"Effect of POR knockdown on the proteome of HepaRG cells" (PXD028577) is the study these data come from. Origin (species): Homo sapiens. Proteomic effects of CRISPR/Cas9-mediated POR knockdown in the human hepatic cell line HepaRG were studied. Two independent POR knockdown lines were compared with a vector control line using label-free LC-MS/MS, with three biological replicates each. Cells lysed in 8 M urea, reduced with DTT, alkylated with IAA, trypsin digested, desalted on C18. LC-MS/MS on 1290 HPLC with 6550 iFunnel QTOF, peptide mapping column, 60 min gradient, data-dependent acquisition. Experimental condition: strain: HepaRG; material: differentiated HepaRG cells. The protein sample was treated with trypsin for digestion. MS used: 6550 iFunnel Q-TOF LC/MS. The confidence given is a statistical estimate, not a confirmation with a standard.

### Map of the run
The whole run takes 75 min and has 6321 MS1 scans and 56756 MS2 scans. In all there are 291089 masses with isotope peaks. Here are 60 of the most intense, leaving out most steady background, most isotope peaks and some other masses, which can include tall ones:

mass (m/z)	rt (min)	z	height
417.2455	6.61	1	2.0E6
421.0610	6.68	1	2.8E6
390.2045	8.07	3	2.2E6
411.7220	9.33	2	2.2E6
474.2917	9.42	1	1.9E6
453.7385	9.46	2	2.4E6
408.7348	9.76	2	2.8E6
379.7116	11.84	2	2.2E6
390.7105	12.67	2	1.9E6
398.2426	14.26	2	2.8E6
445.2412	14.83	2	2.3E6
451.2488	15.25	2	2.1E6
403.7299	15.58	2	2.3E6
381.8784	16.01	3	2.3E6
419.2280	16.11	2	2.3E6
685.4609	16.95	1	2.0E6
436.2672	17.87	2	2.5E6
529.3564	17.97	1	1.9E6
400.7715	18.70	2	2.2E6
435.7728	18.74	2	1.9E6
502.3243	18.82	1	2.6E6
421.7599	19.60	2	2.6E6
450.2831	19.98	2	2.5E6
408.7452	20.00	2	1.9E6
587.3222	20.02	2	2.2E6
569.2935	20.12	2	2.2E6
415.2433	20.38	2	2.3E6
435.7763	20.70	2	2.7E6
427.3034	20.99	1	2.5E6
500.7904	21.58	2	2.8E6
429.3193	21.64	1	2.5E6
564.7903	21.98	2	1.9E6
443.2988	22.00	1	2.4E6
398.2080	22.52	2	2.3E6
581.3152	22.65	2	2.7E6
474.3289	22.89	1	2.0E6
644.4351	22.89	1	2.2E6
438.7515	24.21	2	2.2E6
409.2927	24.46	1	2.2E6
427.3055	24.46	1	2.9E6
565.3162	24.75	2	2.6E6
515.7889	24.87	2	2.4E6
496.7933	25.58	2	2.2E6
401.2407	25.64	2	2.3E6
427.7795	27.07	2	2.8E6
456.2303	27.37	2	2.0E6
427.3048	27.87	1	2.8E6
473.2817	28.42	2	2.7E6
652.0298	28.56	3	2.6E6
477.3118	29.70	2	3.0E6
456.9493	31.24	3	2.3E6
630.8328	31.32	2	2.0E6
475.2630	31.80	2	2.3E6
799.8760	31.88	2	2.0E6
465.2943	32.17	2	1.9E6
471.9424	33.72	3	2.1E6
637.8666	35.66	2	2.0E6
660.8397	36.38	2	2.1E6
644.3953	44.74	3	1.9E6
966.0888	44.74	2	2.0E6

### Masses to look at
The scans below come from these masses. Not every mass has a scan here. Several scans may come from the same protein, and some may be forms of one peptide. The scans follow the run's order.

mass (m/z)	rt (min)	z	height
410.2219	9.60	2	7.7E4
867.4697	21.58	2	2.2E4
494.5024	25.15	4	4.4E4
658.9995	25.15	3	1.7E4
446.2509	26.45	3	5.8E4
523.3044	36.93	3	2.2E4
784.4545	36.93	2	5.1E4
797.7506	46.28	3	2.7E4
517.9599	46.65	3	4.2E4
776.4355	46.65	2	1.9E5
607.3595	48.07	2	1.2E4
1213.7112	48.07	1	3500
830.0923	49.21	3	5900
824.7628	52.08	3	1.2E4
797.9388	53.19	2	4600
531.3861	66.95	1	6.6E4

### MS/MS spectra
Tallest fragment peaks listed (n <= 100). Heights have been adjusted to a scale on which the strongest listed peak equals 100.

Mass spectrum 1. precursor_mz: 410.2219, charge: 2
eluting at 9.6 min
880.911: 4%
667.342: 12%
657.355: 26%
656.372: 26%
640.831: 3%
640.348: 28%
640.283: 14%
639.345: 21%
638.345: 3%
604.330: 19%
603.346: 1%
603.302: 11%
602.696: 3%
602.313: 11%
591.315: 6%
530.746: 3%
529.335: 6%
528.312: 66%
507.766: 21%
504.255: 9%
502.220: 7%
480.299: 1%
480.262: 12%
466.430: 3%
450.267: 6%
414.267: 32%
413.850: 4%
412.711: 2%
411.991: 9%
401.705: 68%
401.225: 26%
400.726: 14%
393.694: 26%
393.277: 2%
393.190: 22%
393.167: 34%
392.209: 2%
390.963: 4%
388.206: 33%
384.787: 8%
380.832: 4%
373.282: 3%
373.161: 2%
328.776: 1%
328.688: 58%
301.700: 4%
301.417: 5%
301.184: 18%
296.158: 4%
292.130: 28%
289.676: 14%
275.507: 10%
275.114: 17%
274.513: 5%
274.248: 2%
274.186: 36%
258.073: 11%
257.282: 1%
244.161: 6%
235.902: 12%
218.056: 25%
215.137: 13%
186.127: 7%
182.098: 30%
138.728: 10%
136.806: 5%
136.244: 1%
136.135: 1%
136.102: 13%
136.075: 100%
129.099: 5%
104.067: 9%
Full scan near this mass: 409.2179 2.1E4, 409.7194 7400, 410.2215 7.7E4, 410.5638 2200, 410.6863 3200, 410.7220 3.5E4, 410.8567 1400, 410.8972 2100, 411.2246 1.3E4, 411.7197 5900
Fragment ions: 244.161 = y2 +PK, 301.184 = y3 +G, 414.267 = y4 +I, 528.312 = y5 +N, 656.372 = y6 +Q, 328.688 = y6^2, 292.130 = b2 +YQ, 639.345 = y6-NH3, 502.220 = b4-NH3, 401.705 = parent-NH3^2, 136.075 = imm(Y)
What it could be:
* YQNIGPK - 0.99

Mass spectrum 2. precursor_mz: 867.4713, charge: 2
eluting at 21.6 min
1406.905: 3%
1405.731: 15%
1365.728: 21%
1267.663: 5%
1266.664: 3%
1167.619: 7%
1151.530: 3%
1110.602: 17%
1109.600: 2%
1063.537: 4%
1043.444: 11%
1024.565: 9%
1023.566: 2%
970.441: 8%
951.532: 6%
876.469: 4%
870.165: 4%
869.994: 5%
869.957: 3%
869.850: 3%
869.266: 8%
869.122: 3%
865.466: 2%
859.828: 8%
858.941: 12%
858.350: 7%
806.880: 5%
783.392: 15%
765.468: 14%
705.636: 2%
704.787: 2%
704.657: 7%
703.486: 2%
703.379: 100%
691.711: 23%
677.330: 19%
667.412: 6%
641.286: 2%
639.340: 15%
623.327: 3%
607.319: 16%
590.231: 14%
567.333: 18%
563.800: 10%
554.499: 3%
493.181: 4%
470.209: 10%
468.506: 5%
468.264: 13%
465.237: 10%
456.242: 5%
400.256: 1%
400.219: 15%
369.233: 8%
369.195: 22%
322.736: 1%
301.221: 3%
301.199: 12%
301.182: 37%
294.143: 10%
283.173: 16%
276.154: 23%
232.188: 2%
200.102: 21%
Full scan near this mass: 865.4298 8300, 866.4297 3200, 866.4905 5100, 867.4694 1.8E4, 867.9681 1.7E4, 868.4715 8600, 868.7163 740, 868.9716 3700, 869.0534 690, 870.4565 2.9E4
Fragment ions: 369.195 = y3 +HGR, 468.264 = y4 +V, 567.333 = y5 +V, 765.468 = y7 +VV, 951.532 = y9 +AD, 1109.600 = y11 +SA, 1405.731 = y14 +PQA, 703.379 = y14^2, 783.392 = b9, 1266.664 = b14, 1365.728 = b15 +V, 607.319 = b7-H2O, 858.941 = parent-NH3^2, 1267.663 = b14 isotope
What it could be:
* LSGAPQASAADVVVVHGR - 0.70

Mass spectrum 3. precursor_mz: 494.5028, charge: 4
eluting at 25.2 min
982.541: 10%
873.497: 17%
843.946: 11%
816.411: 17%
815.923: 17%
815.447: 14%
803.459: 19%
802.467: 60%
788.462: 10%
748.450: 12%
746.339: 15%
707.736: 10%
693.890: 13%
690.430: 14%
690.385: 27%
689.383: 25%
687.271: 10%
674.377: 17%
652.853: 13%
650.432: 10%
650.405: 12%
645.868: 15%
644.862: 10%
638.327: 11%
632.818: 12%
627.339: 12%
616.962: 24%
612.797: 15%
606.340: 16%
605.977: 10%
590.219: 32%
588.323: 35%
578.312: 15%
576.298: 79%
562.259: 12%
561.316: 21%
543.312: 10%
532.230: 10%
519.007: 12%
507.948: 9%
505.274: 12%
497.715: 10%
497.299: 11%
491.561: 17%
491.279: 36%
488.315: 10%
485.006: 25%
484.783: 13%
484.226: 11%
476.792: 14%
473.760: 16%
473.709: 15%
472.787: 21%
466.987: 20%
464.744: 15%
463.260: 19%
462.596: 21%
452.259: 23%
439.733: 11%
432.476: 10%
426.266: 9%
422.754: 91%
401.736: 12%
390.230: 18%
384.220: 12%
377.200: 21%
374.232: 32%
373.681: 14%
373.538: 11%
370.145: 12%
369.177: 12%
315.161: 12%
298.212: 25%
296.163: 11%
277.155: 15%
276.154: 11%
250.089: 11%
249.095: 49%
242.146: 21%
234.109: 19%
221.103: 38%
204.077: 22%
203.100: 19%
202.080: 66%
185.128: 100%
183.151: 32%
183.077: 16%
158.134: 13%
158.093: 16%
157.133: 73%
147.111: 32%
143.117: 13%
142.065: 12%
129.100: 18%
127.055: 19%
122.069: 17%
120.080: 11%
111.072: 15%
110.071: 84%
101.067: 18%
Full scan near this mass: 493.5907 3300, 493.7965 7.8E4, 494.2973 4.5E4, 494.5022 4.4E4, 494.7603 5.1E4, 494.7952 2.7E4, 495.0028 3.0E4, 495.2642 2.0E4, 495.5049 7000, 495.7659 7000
Fragment ions: 147.111 = y1 +K, 390.230 = y4 +SGV, 491.279 = y9^2, 373.538 = y10^3 +H, 588.323 = y11^2 +G, 644.862 = y12^2 +I, 462.596 = y13^3 +P, 576.298 = y16^3 +PED, 432.476 = y16^4, 249.095 = b2 +(pyro)-QH, 590.219 = b5 +PED, 687.271 = b6 +P, 497.715 = b9^2 +IGH, 491.561 = b13^3, 129.100 = y1-H2O, 377.200 = y7-H2O^2, 221.103 = a2, 110.071 = imm(H)
What it could be:
* (pyro)-QHPEDPIGHPIMHLSGVK - 0.99

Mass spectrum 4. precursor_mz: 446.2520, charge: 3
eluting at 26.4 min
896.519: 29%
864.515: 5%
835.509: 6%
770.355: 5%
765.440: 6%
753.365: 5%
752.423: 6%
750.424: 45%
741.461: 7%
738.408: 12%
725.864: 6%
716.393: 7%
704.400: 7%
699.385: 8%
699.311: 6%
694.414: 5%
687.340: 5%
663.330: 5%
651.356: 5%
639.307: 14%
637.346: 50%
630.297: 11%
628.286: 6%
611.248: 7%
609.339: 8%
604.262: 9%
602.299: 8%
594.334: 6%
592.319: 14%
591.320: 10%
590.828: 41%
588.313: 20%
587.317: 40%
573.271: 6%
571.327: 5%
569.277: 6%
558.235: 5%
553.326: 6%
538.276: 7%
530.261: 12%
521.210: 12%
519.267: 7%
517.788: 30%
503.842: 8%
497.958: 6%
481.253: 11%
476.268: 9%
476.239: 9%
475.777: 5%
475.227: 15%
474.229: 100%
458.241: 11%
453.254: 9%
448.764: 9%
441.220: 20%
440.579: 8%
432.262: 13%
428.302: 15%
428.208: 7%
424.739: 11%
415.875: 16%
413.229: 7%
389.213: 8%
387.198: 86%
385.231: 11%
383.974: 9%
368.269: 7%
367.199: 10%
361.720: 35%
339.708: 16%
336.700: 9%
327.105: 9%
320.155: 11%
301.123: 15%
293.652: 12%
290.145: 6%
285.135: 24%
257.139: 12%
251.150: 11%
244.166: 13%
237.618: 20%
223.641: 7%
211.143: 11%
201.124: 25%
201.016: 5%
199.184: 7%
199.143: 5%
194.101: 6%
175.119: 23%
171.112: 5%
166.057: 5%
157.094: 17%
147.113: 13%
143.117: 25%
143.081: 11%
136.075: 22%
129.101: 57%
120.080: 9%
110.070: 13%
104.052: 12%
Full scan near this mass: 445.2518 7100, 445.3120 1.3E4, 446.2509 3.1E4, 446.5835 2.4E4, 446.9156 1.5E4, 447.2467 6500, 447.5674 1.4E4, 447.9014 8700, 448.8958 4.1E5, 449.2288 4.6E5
Fragment ions: 175.119 = y1 +R, 290.145 = y2 +D, 387.198 = y3 +P, 194.101 = y3^2, 474.229 = y4 +S, 237.618 = y4^2, 587.317 = y5 +I, 896.519 = y8 +PVI, 448.764 = y8^2, 590.828 = y10^2 +FH, 441.220 = b4, 538.276 = b5 +P, 637.346 = b6 +V, 750.424 = b7 +I, 432.262 = b8^2 +I, 475.777 = b9^2 +S, 129.101 = a2, 413.229 = a4, 440.579 = parent-NH3^3, 201.124 = internal IS, 257.139 = internal FH-CO, 285.135 = internal FH, 481.253 = internal VFHP, 110.070 = imm(H), 120.080 = imm(F)
What it could be:
* GVFHPVIISPDR - 0.99

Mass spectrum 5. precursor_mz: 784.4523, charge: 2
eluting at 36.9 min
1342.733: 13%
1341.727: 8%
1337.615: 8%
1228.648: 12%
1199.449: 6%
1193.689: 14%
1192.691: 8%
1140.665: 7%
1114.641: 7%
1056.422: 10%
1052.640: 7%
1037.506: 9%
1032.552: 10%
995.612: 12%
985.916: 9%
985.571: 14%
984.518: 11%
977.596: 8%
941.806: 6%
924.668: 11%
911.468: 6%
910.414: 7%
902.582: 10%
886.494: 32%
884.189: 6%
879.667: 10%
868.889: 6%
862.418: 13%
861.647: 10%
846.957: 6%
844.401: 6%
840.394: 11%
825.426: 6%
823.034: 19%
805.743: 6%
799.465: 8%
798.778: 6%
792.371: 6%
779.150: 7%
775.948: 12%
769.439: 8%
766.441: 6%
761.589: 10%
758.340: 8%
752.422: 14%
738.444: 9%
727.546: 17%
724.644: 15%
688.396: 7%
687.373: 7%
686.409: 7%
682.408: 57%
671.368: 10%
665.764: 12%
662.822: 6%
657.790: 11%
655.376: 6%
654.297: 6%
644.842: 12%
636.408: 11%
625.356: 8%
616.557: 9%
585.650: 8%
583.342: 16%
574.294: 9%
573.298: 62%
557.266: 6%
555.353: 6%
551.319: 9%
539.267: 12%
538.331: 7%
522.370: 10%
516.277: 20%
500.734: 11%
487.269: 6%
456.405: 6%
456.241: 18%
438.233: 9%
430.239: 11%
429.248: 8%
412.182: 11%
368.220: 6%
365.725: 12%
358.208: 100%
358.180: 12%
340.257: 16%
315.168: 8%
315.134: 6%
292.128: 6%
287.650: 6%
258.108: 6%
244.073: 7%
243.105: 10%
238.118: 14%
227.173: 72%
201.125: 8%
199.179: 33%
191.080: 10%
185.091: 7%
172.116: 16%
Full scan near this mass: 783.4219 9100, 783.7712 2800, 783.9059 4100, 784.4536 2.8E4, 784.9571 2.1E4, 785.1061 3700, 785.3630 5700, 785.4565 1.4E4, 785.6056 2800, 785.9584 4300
Fragment ions: 358.208 = y4, 429.248 = y5 +A, 516.277 = y6 +S, 573.298 = y7 +G, 799.465 = y9 +LL, 886.494 = y10 +S, 985.571 = y11 +V, 1228.648 = y13 +NE, 1341.727 = y14 +L, 671.368 = y14^2, 227.173 = b2 +LI, 340.257 = b3 +L, 583.342 = b5 +NE, 682.408 = b6 +V, 769.439 = b7 +S, 995.612 = b9 +LL, 1052.640 = b10 +G, 752.422 = b7-NH3, 977.596 = b9-H2O, 1192.691 = b12-H2O, 1193.689 = b12-NH3, 199.179 = a2, 775.948 = parent-NH3^2, 456.241 = internal LNEV, 1342.733 = y14 isotope
What it could be:
* LILNEVSLLGSAPGGK - 0.99

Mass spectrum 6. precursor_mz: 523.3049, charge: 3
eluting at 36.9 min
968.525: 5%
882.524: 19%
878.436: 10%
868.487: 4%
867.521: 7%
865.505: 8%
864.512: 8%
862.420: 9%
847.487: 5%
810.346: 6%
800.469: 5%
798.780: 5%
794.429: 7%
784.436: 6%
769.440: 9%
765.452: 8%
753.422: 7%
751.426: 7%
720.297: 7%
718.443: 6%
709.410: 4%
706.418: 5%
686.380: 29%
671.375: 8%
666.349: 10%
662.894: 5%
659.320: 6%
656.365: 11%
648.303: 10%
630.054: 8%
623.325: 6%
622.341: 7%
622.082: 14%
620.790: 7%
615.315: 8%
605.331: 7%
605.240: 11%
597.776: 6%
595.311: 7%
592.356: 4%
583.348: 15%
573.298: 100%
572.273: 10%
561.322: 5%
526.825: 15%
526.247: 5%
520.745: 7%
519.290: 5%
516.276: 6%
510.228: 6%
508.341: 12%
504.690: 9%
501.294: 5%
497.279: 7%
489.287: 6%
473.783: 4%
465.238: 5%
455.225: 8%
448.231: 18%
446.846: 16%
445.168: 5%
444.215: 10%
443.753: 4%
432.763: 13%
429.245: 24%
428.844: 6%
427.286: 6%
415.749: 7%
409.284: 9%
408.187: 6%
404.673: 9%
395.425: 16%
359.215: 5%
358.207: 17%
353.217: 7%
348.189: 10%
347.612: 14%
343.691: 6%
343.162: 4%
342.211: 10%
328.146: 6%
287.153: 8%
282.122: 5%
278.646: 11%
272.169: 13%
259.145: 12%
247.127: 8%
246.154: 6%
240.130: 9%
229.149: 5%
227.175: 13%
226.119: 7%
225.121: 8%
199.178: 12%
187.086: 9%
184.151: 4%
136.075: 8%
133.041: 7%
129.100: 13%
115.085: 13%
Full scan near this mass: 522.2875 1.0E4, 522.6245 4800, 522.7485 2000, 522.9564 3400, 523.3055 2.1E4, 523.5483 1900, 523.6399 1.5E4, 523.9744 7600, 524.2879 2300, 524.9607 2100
Same neutral mass as scan 5, in a different charge state and at about the same time. Shared peaks include scan 5's b2, b5, b7, y4, y5, y6, y7 and y14^2.
Fragment ions: 358.207 = y4, 429.245 = y5 +A, 516.276 = y6 +S, 573.298 = y7 +G, 287.153 = y7^2, 686.380 = y8 +L, 343.691 = y8^2, 443.753 = y10^2 +SL, 671.375 = y14^2, 227.175 = b2 +LI, 583.348 = b5 +LNE, 769.440 = b7 +VS, 882.524 = b8 +L, 129.100 = y1-H2O, 868.487 = y10-H2O, 968.525 = y11-NH3, 751.426 = b7-H2O, 864.512 = b8-H2O, 865.505 = b8-NH3, 199.178 = a2, 226.119 = internal APG, 343.162 = internal NEV
What it could be:
* LILNEVSLLGSAPGGK - 0.99

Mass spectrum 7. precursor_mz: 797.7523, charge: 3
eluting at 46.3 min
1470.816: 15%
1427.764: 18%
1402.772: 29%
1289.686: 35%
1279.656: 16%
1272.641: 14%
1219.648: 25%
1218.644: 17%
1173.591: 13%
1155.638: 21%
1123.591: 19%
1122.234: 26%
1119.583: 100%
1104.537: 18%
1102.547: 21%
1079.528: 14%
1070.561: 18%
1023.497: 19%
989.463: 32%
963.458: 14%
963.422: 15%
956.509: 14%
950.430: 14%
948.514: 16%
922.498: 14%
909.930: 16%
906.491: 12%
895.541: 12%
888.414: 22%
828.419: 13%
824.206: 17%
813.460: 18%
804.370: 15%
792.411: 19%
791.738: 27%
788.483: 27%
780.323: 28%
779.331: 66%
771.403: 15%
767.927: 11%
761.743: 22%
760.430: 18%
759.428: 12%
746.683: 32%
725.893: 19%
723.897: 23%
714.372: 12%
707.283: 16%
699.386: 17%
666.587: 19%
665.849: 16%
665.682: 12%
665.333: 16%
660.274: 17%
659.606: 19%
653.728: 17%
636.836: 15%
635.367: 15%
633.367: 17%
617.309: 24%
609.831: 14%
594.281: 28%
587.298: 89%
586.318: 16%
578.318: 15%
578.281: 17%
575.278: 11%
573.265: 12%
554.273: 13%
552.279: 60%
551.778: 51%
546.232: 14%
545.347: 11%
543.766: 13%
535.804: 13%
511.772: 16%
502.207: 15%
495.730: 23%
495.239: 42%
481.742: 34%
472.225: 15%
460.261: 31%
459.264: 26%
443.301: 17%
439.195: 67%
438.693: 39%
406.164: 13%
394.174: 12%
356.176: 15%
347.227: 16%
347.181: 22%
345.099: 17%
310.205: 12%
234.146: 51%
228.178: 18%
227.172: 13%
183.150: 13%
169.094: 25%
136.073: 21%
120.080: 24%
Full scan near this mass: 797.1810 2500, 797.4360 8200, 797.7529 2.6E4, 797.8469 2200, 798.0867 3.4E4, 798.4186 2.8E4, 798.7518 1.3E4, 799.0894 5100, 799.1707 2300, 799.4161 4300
Fragment ions: 234.146 = y2 +SK, 347.227 = y3 +L, 788.483 = y7, 948.514 = y8 +C(cam), 1119.583 = y10 +GN, 1218.644 = y11 +V, 609.831 = y11^2, 1289.686 = y12 +A, 1402.772 = y13 +L, 779.331 = b7, 438.693 = b8^2 +P, 989.463 = b9 +I, 495.239 = b9^2, 1102.547 = b10 +L, 551.778 = b10^2, 1173.591 = b11 +A, 587.298 = b11^2, 1272.641 = b12 +V, 636.836 = b12^2, 665.333 = b13^2 +G, 1070.561 = b20-H2O^2, 791.738 = parent-H2O^3, 552.279 = b10^2 isotope, 1219.648 = y11 isotope
What it could be:
* HPDSDLNPILAVGNC(cam)TLNLLSK - 0.98
Probable co-eluting peptide: IITMLPTSINAIEAYSGANGILK, 3+, precursor 797.44. Ions: 459.264 = b4, 759.428 = y8, 922.498 = y9, 1155.638 = b11

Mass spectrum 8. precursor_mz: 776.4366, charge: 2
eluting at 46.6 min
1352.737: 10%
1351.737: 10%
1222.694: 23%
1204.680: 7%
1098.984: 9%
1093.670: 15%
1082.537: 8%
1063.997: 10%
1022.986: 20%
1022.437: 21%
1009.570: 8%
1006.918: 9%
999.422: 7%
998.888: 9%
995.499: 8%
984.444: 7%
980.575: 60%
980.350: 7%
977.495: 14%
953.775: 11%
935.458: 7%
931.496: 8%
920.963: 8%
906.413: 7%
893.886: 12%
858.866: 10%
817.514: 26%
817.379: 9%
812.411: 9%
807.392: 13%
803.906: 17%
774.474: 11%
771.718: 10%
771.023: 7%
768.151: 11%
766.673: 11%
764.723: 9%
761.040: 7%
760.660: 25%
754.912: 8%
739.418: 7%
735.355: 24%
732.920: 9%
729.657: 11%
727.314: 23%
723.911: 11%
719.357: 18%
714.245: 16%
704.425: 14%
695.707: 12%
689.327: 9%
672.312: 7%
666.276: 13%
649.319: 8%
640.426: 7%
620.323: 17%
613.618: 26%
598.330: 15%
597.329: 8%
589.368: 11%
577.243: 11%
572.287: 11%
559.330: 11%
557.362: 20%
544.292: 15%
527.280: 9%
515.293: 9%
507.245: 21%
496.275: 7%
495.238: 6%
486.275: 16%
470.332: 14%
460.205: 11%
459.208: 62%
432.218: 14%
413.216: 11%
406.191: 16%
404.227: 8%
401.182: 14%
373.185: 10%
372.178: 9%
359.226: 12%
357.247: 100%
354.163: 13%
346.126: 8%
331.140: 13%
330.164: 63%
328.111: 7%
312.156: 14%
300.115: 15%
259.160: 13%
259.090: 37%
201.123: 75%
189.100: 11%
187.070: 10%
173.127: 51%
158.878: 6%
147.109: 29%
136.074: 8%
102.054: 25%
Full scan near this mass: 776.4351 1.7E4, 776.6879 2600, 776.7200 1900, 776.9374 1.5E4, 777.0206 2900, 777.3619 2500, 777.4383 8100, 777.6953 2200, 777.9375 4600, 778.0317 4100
Fragment ions: 147.109 = y1 +K, 357.247 = y3 +PI, 470.332 = y4 +L, 557.362 = y5 +S, 704.425 = y6 +F, 817.514 = y7 +L, 980.575 = y8 +Y, 1093.670 = y9 +I, 1222.694 = y10 +E, 1351.737 = y11 +E, 732.920 = y12^2 +L, 201.123 = b2 +SL, 330.164 = b3 +E, 459.208 = b4 +E, 572.287 = b5 +I, 735.355 = b6 +Y, 995.499 = b8 +LF, 1082.537 = b9 +S, 1204.680 = y10-H2O, 723.911 = y12-H2O^2, 312.156 = b3-H2O, 977.495 = b8-H2O, 173.127 = a2, 544.292 = a5, 259.090 = internal EE, 406.191 = internal EIY, 102.054 = imm(E), 136.074 = imm(Y), 1352.737 = y11 isotope
What it could be:
* SLEEIYLFSLPIK - 0.99

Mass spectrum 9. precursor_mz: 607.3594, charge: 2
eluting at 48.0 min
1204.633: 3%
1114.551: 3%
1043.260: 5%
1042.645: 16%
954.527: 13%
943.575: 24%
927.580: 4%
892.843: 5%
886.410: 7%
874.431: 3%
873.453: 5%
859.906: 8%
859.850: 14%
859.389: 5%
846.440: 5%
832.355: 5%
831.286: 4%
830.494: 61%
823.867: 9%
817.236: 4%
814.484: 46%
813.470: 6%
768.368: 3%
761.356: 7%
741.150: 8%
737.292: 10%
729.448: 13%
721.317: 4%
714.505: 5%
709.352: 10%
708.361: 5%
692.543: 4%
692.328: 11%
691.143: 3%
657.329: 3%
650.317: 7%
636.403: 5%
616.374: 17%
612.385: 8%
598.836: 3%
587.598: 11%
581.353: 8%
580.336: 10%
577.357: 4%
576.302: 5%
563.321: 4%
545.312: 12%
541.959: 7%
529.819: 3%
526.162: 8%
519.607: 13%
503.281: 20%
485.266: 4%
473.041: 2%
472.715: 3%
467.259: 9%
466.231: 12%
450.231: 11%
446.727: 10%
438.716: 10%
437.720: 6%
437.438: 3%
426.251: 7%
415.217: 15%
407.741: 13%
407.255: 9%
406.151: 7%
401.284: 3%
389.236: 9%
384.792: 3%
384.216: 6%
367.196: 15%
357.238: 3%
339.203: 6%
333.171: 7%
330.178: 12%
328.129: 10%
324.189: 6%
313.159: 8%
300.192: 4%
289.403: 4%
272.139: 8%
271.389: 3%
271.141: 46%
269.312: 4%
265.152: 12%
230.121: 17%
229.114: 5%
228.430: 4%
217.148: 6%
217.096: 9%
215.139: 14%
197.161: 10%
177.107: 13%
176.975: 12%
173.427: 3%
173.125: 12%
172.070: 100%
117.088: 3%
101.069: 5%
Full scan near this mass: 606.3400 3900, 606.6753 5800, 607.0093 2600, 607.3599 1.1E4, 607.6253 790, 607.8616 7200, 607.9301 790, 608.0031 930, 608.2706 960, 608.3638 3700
Fragment ions: 389.236 = y3 +ELK, 503.281 = y4 +N, 729.448 = y6 +LL, 830.494 = y7 +T, 943.575 = y8 +I, 1042.645 = y9 +V, 172.070 = b1 +(carb)-Q, 271.141 = b2 +V, 384.216 = b3 +I, 485.266 = b4 +T, 954.527 = b8, 813.470 = y7-NH3, 367.196 = b3-NH3, 467.259 = b4-H2O, 580.336 = b5-H2O, 598.836 = parent-NH3^2
What it could be:
* (carb)-QVITLLNELK - 0.90

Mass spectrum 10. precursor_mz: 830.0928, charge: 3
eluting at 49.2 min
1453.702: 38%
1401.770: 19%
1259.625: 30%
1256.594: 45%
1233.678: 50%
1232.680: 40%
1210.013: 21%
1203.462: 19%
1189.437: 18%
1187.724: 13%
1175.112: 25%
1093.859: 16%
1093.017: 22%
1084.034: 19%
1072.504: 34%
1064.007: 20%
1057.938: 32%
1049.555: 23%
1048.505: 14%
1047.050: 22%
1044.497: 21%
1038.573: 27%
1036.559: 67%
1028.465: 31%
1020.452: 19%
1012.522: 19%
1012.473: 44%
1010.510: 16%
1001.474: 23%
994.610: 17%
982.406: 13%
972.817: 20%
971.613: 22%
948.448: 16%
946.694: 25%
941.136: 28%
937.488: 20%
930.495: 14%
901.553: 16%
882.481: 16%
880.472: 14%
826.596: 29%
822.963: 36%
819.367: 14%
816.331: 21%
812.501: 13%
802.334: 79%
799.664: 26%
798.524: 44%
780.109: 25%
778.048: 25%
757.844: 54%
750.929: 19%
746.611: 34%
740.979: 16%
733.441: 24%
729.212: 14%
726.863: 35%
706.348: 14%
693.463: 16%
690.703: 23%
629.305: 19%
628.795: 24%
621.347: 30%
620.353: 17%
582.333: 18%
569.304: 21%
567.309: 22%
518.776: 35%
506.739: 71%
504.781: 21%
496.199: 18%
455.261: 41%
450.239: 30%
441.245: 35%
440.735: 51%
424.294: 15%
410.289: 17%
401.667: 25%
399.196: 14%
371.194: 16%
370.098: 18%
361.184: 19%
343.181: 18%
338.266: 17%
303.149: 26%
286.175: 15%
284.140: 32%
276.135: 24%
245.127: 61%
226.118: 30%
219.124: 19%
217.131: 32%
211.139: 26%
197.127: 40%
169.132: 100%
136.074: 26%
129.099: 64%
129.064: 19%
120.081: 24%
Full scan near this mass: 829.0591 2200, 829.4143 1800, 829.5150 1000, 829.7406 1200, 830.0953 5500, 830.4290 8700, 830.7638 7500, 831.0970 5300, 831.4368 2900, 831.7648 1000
Fragment ions: nothing assigned
What it could be: no confident match

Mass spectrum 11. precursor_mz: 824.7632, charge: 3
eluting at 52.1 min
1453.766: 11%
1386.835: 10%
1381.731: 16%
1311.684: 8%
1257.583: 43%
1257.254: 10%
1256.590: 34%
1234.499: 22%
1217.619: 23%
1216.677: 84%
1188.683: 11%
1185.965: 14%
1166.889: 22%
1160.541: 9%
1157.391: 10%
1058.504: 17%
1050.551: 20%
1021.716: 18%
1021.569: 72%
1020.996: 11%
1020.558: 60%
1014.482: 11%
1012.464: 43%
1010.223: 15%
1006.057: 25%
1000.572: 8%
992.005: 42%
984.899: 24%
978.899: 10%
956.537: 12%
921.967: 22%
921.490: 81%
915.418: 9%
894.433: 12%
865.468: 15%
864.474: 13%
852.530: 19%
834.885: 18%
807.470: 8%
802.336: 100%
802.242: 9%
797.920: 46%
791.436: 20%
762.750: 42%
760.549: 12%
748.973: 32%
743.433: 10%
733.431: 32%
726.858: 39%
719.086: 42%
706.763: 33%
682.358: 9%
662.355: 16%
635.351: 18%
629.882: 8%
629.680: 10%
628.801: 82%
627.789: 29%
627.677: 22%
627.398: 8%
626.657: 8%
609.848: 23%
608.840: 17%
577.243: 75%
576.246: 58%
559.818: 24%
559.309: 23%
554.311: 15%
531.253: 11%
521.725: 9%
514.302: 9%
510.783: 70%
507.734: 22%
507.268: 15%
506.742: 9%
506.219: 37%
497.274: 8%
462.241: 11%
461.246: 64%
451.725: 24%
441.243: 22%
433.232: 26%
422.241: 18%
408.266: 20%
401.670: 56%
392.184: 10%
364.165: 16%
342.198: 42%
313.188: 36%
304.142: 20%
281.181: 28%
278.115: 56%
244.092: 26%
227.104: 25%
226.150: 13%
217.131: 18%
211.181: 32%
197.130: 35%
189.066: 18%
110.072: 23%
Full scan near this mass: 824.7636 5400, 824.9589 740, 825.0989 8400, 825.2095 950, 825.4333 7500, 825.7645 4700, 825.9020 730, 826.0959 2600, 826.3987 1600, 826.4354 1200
Fragment ions: 364.165 = y3 +GC(cam)K, 576.246 = y5 +PD, 802.336 = y7 +PE, 401.670 = y7^2, 915.418 = y8 +I, 1012.464 = y9 +P, 506.742 = y9^2, 1256.590 = y11 +PF, 628.801 = y11^2, 726.858 = y13^2 +PV, 313.188 = b3 +(carb)-AVV, 507.268 = b5 +HG, 733.431 = b7 +IL, 864.474 = b8 +M, 921.490 = b9 +G, 461.246 = b9^2, 1020.558 = b10 +V, 510.783 = b10^2, 559.309 = b11^2 +P, 1216.677 = b12 +V, 608.840 = b12^2, 1188.683 = a12, 110.072 = imm(H), 1021.569 = b10 isotope, 1257.583 = y11 isotope
What it could be:
* (carb)-AVVHGILMGVPVPFPIPEPDGC(cam)K - 0.25

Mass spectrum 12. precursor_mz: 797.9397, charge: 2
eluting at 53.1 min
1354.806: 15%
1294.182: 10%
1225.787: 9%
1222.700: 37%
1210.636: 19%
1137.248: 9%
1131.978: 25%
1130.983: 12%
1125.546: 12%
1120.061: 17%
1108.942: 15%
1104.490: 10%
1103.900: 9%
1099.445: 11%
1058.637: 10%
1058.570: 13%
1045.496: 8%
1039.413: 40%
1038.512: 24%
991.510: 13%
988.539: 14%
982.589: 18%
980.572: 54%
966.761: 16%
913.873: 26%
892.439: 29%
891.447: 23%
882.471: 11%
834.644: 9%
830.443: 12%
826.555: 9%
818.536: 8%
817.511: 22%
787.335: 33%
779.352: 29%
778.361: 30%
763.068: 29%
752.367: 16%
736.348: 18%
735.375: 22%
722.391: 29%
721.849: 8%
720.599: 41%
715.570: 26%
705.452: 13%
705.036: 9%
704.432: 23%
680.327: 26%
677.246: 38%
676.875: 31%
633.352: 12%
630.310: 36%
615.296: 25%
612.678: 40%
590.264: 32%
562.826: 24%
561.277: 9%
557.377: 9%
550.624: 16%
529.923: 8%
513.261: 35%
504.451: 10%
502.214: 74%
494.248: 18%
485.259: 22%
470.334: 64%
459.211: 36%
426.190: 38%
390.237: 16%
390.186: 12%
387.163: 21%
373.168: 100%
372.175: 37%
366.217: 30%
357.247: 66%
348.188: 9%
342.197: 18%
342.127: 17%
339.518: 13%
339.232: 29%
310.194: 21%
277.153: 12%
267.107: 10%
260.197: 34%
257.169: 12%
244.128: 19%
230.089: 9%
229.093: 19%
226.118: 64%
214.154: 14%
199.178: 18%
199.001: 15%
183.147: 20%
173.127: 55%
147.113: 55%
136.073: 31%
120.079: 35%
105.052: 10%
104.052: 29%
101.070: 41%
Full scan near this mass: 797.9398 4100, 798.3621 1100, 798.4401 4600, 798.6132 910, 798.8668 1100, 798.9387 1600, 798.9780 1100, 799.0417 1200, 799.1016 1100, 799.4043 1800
Compared with scan 8, this peptide measures about 43.01 Da heavier. Recurring here: scan 8's y1, y3, y4, y6, y7, y8 and y10. Moved by the same mass: that scan's b2 to 244.128, b3 to 373.168, b4 to 502.214, b5 to 615.296, b6 to 778.361.
Fragment ions: 147.113 = y1 +K, 260.197 = y2 +I, 357.247 = y3 +P, 470.334 = y4 +L, 704.432 = y6 +FS, 817.511 = y7 +L, 980.572 = y8 +Y, 1222.700 = y10 +EI, 244.128 = b2 +(carb)-SL, 373.168 = b3 +E, 502.214 = b4 +E, 615.296 = b5 +I, 778.361 = b6 +Y, 891.447 = b7 +L, 1038.512 = b8 +F, 1125.546 = b9 +S, 226.118 = b2-H2O, 372.175 = internal LEE, 390.237 = internal IYL, 485.259 = internal LEEI, 120.079 = imm(F), 136.073 = imm(Y)
What it could be:
* (carb)-SLEEIYLFSLPIK - 0.90

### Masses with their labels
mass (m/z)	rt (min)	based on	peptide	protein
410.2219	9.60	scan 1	YQNIGPK	AOX1
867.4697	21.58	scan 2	LSGAPQASAADVVVVHGR (uncertain)	ACAA1, if the peptide is right
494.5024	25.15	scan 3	(pyro)-QHPEDPIGHPIMHLSGVK	AOX1
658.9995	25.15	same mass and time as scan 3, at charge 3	(pyro)-QHPEDPIGHPIMHLSGVK	AOX1
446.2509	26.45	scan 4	GVFHPVIISPDR	AOX1
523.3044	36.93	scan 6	LILNEVSLLGSAPGGK	AOX1
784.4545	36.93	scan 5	LILNEVSLLGSAPGGK	AOX1
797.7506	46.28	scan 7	HPDSDLNPILAVGNC(cam)TLNLLSK	AOX1
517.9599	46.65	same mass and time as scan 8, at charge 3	SLEEIYLFSLPIK	RPS2
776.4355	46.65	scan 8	SLEEIYLFSLPIK	RPS2
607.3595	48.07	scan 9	(carb)-QVITLLNELK	ACAA1
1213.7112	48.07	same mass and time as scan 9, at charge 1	(carb)-QVITLLNELK	ACAA1
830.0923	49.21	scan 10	unknown	-
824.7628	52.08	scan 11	(carb)-AVVHGILMGVPVPFPIPEPDGC(cam)K (only a guess)	NPC2, if the peptide is right
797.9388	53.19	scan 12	(carb)-SLEEIYLFSLPIK	RPS2
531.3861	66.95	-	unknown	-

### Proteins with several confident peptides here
- Scans 1, 3, 4, 5, 6 and 7: 5 peptides of Aldehyde oxidase (AOX1, Q06278). These scans cover residues 279-290, 363-384, 496-511 and 567-591 of its 1338 residues.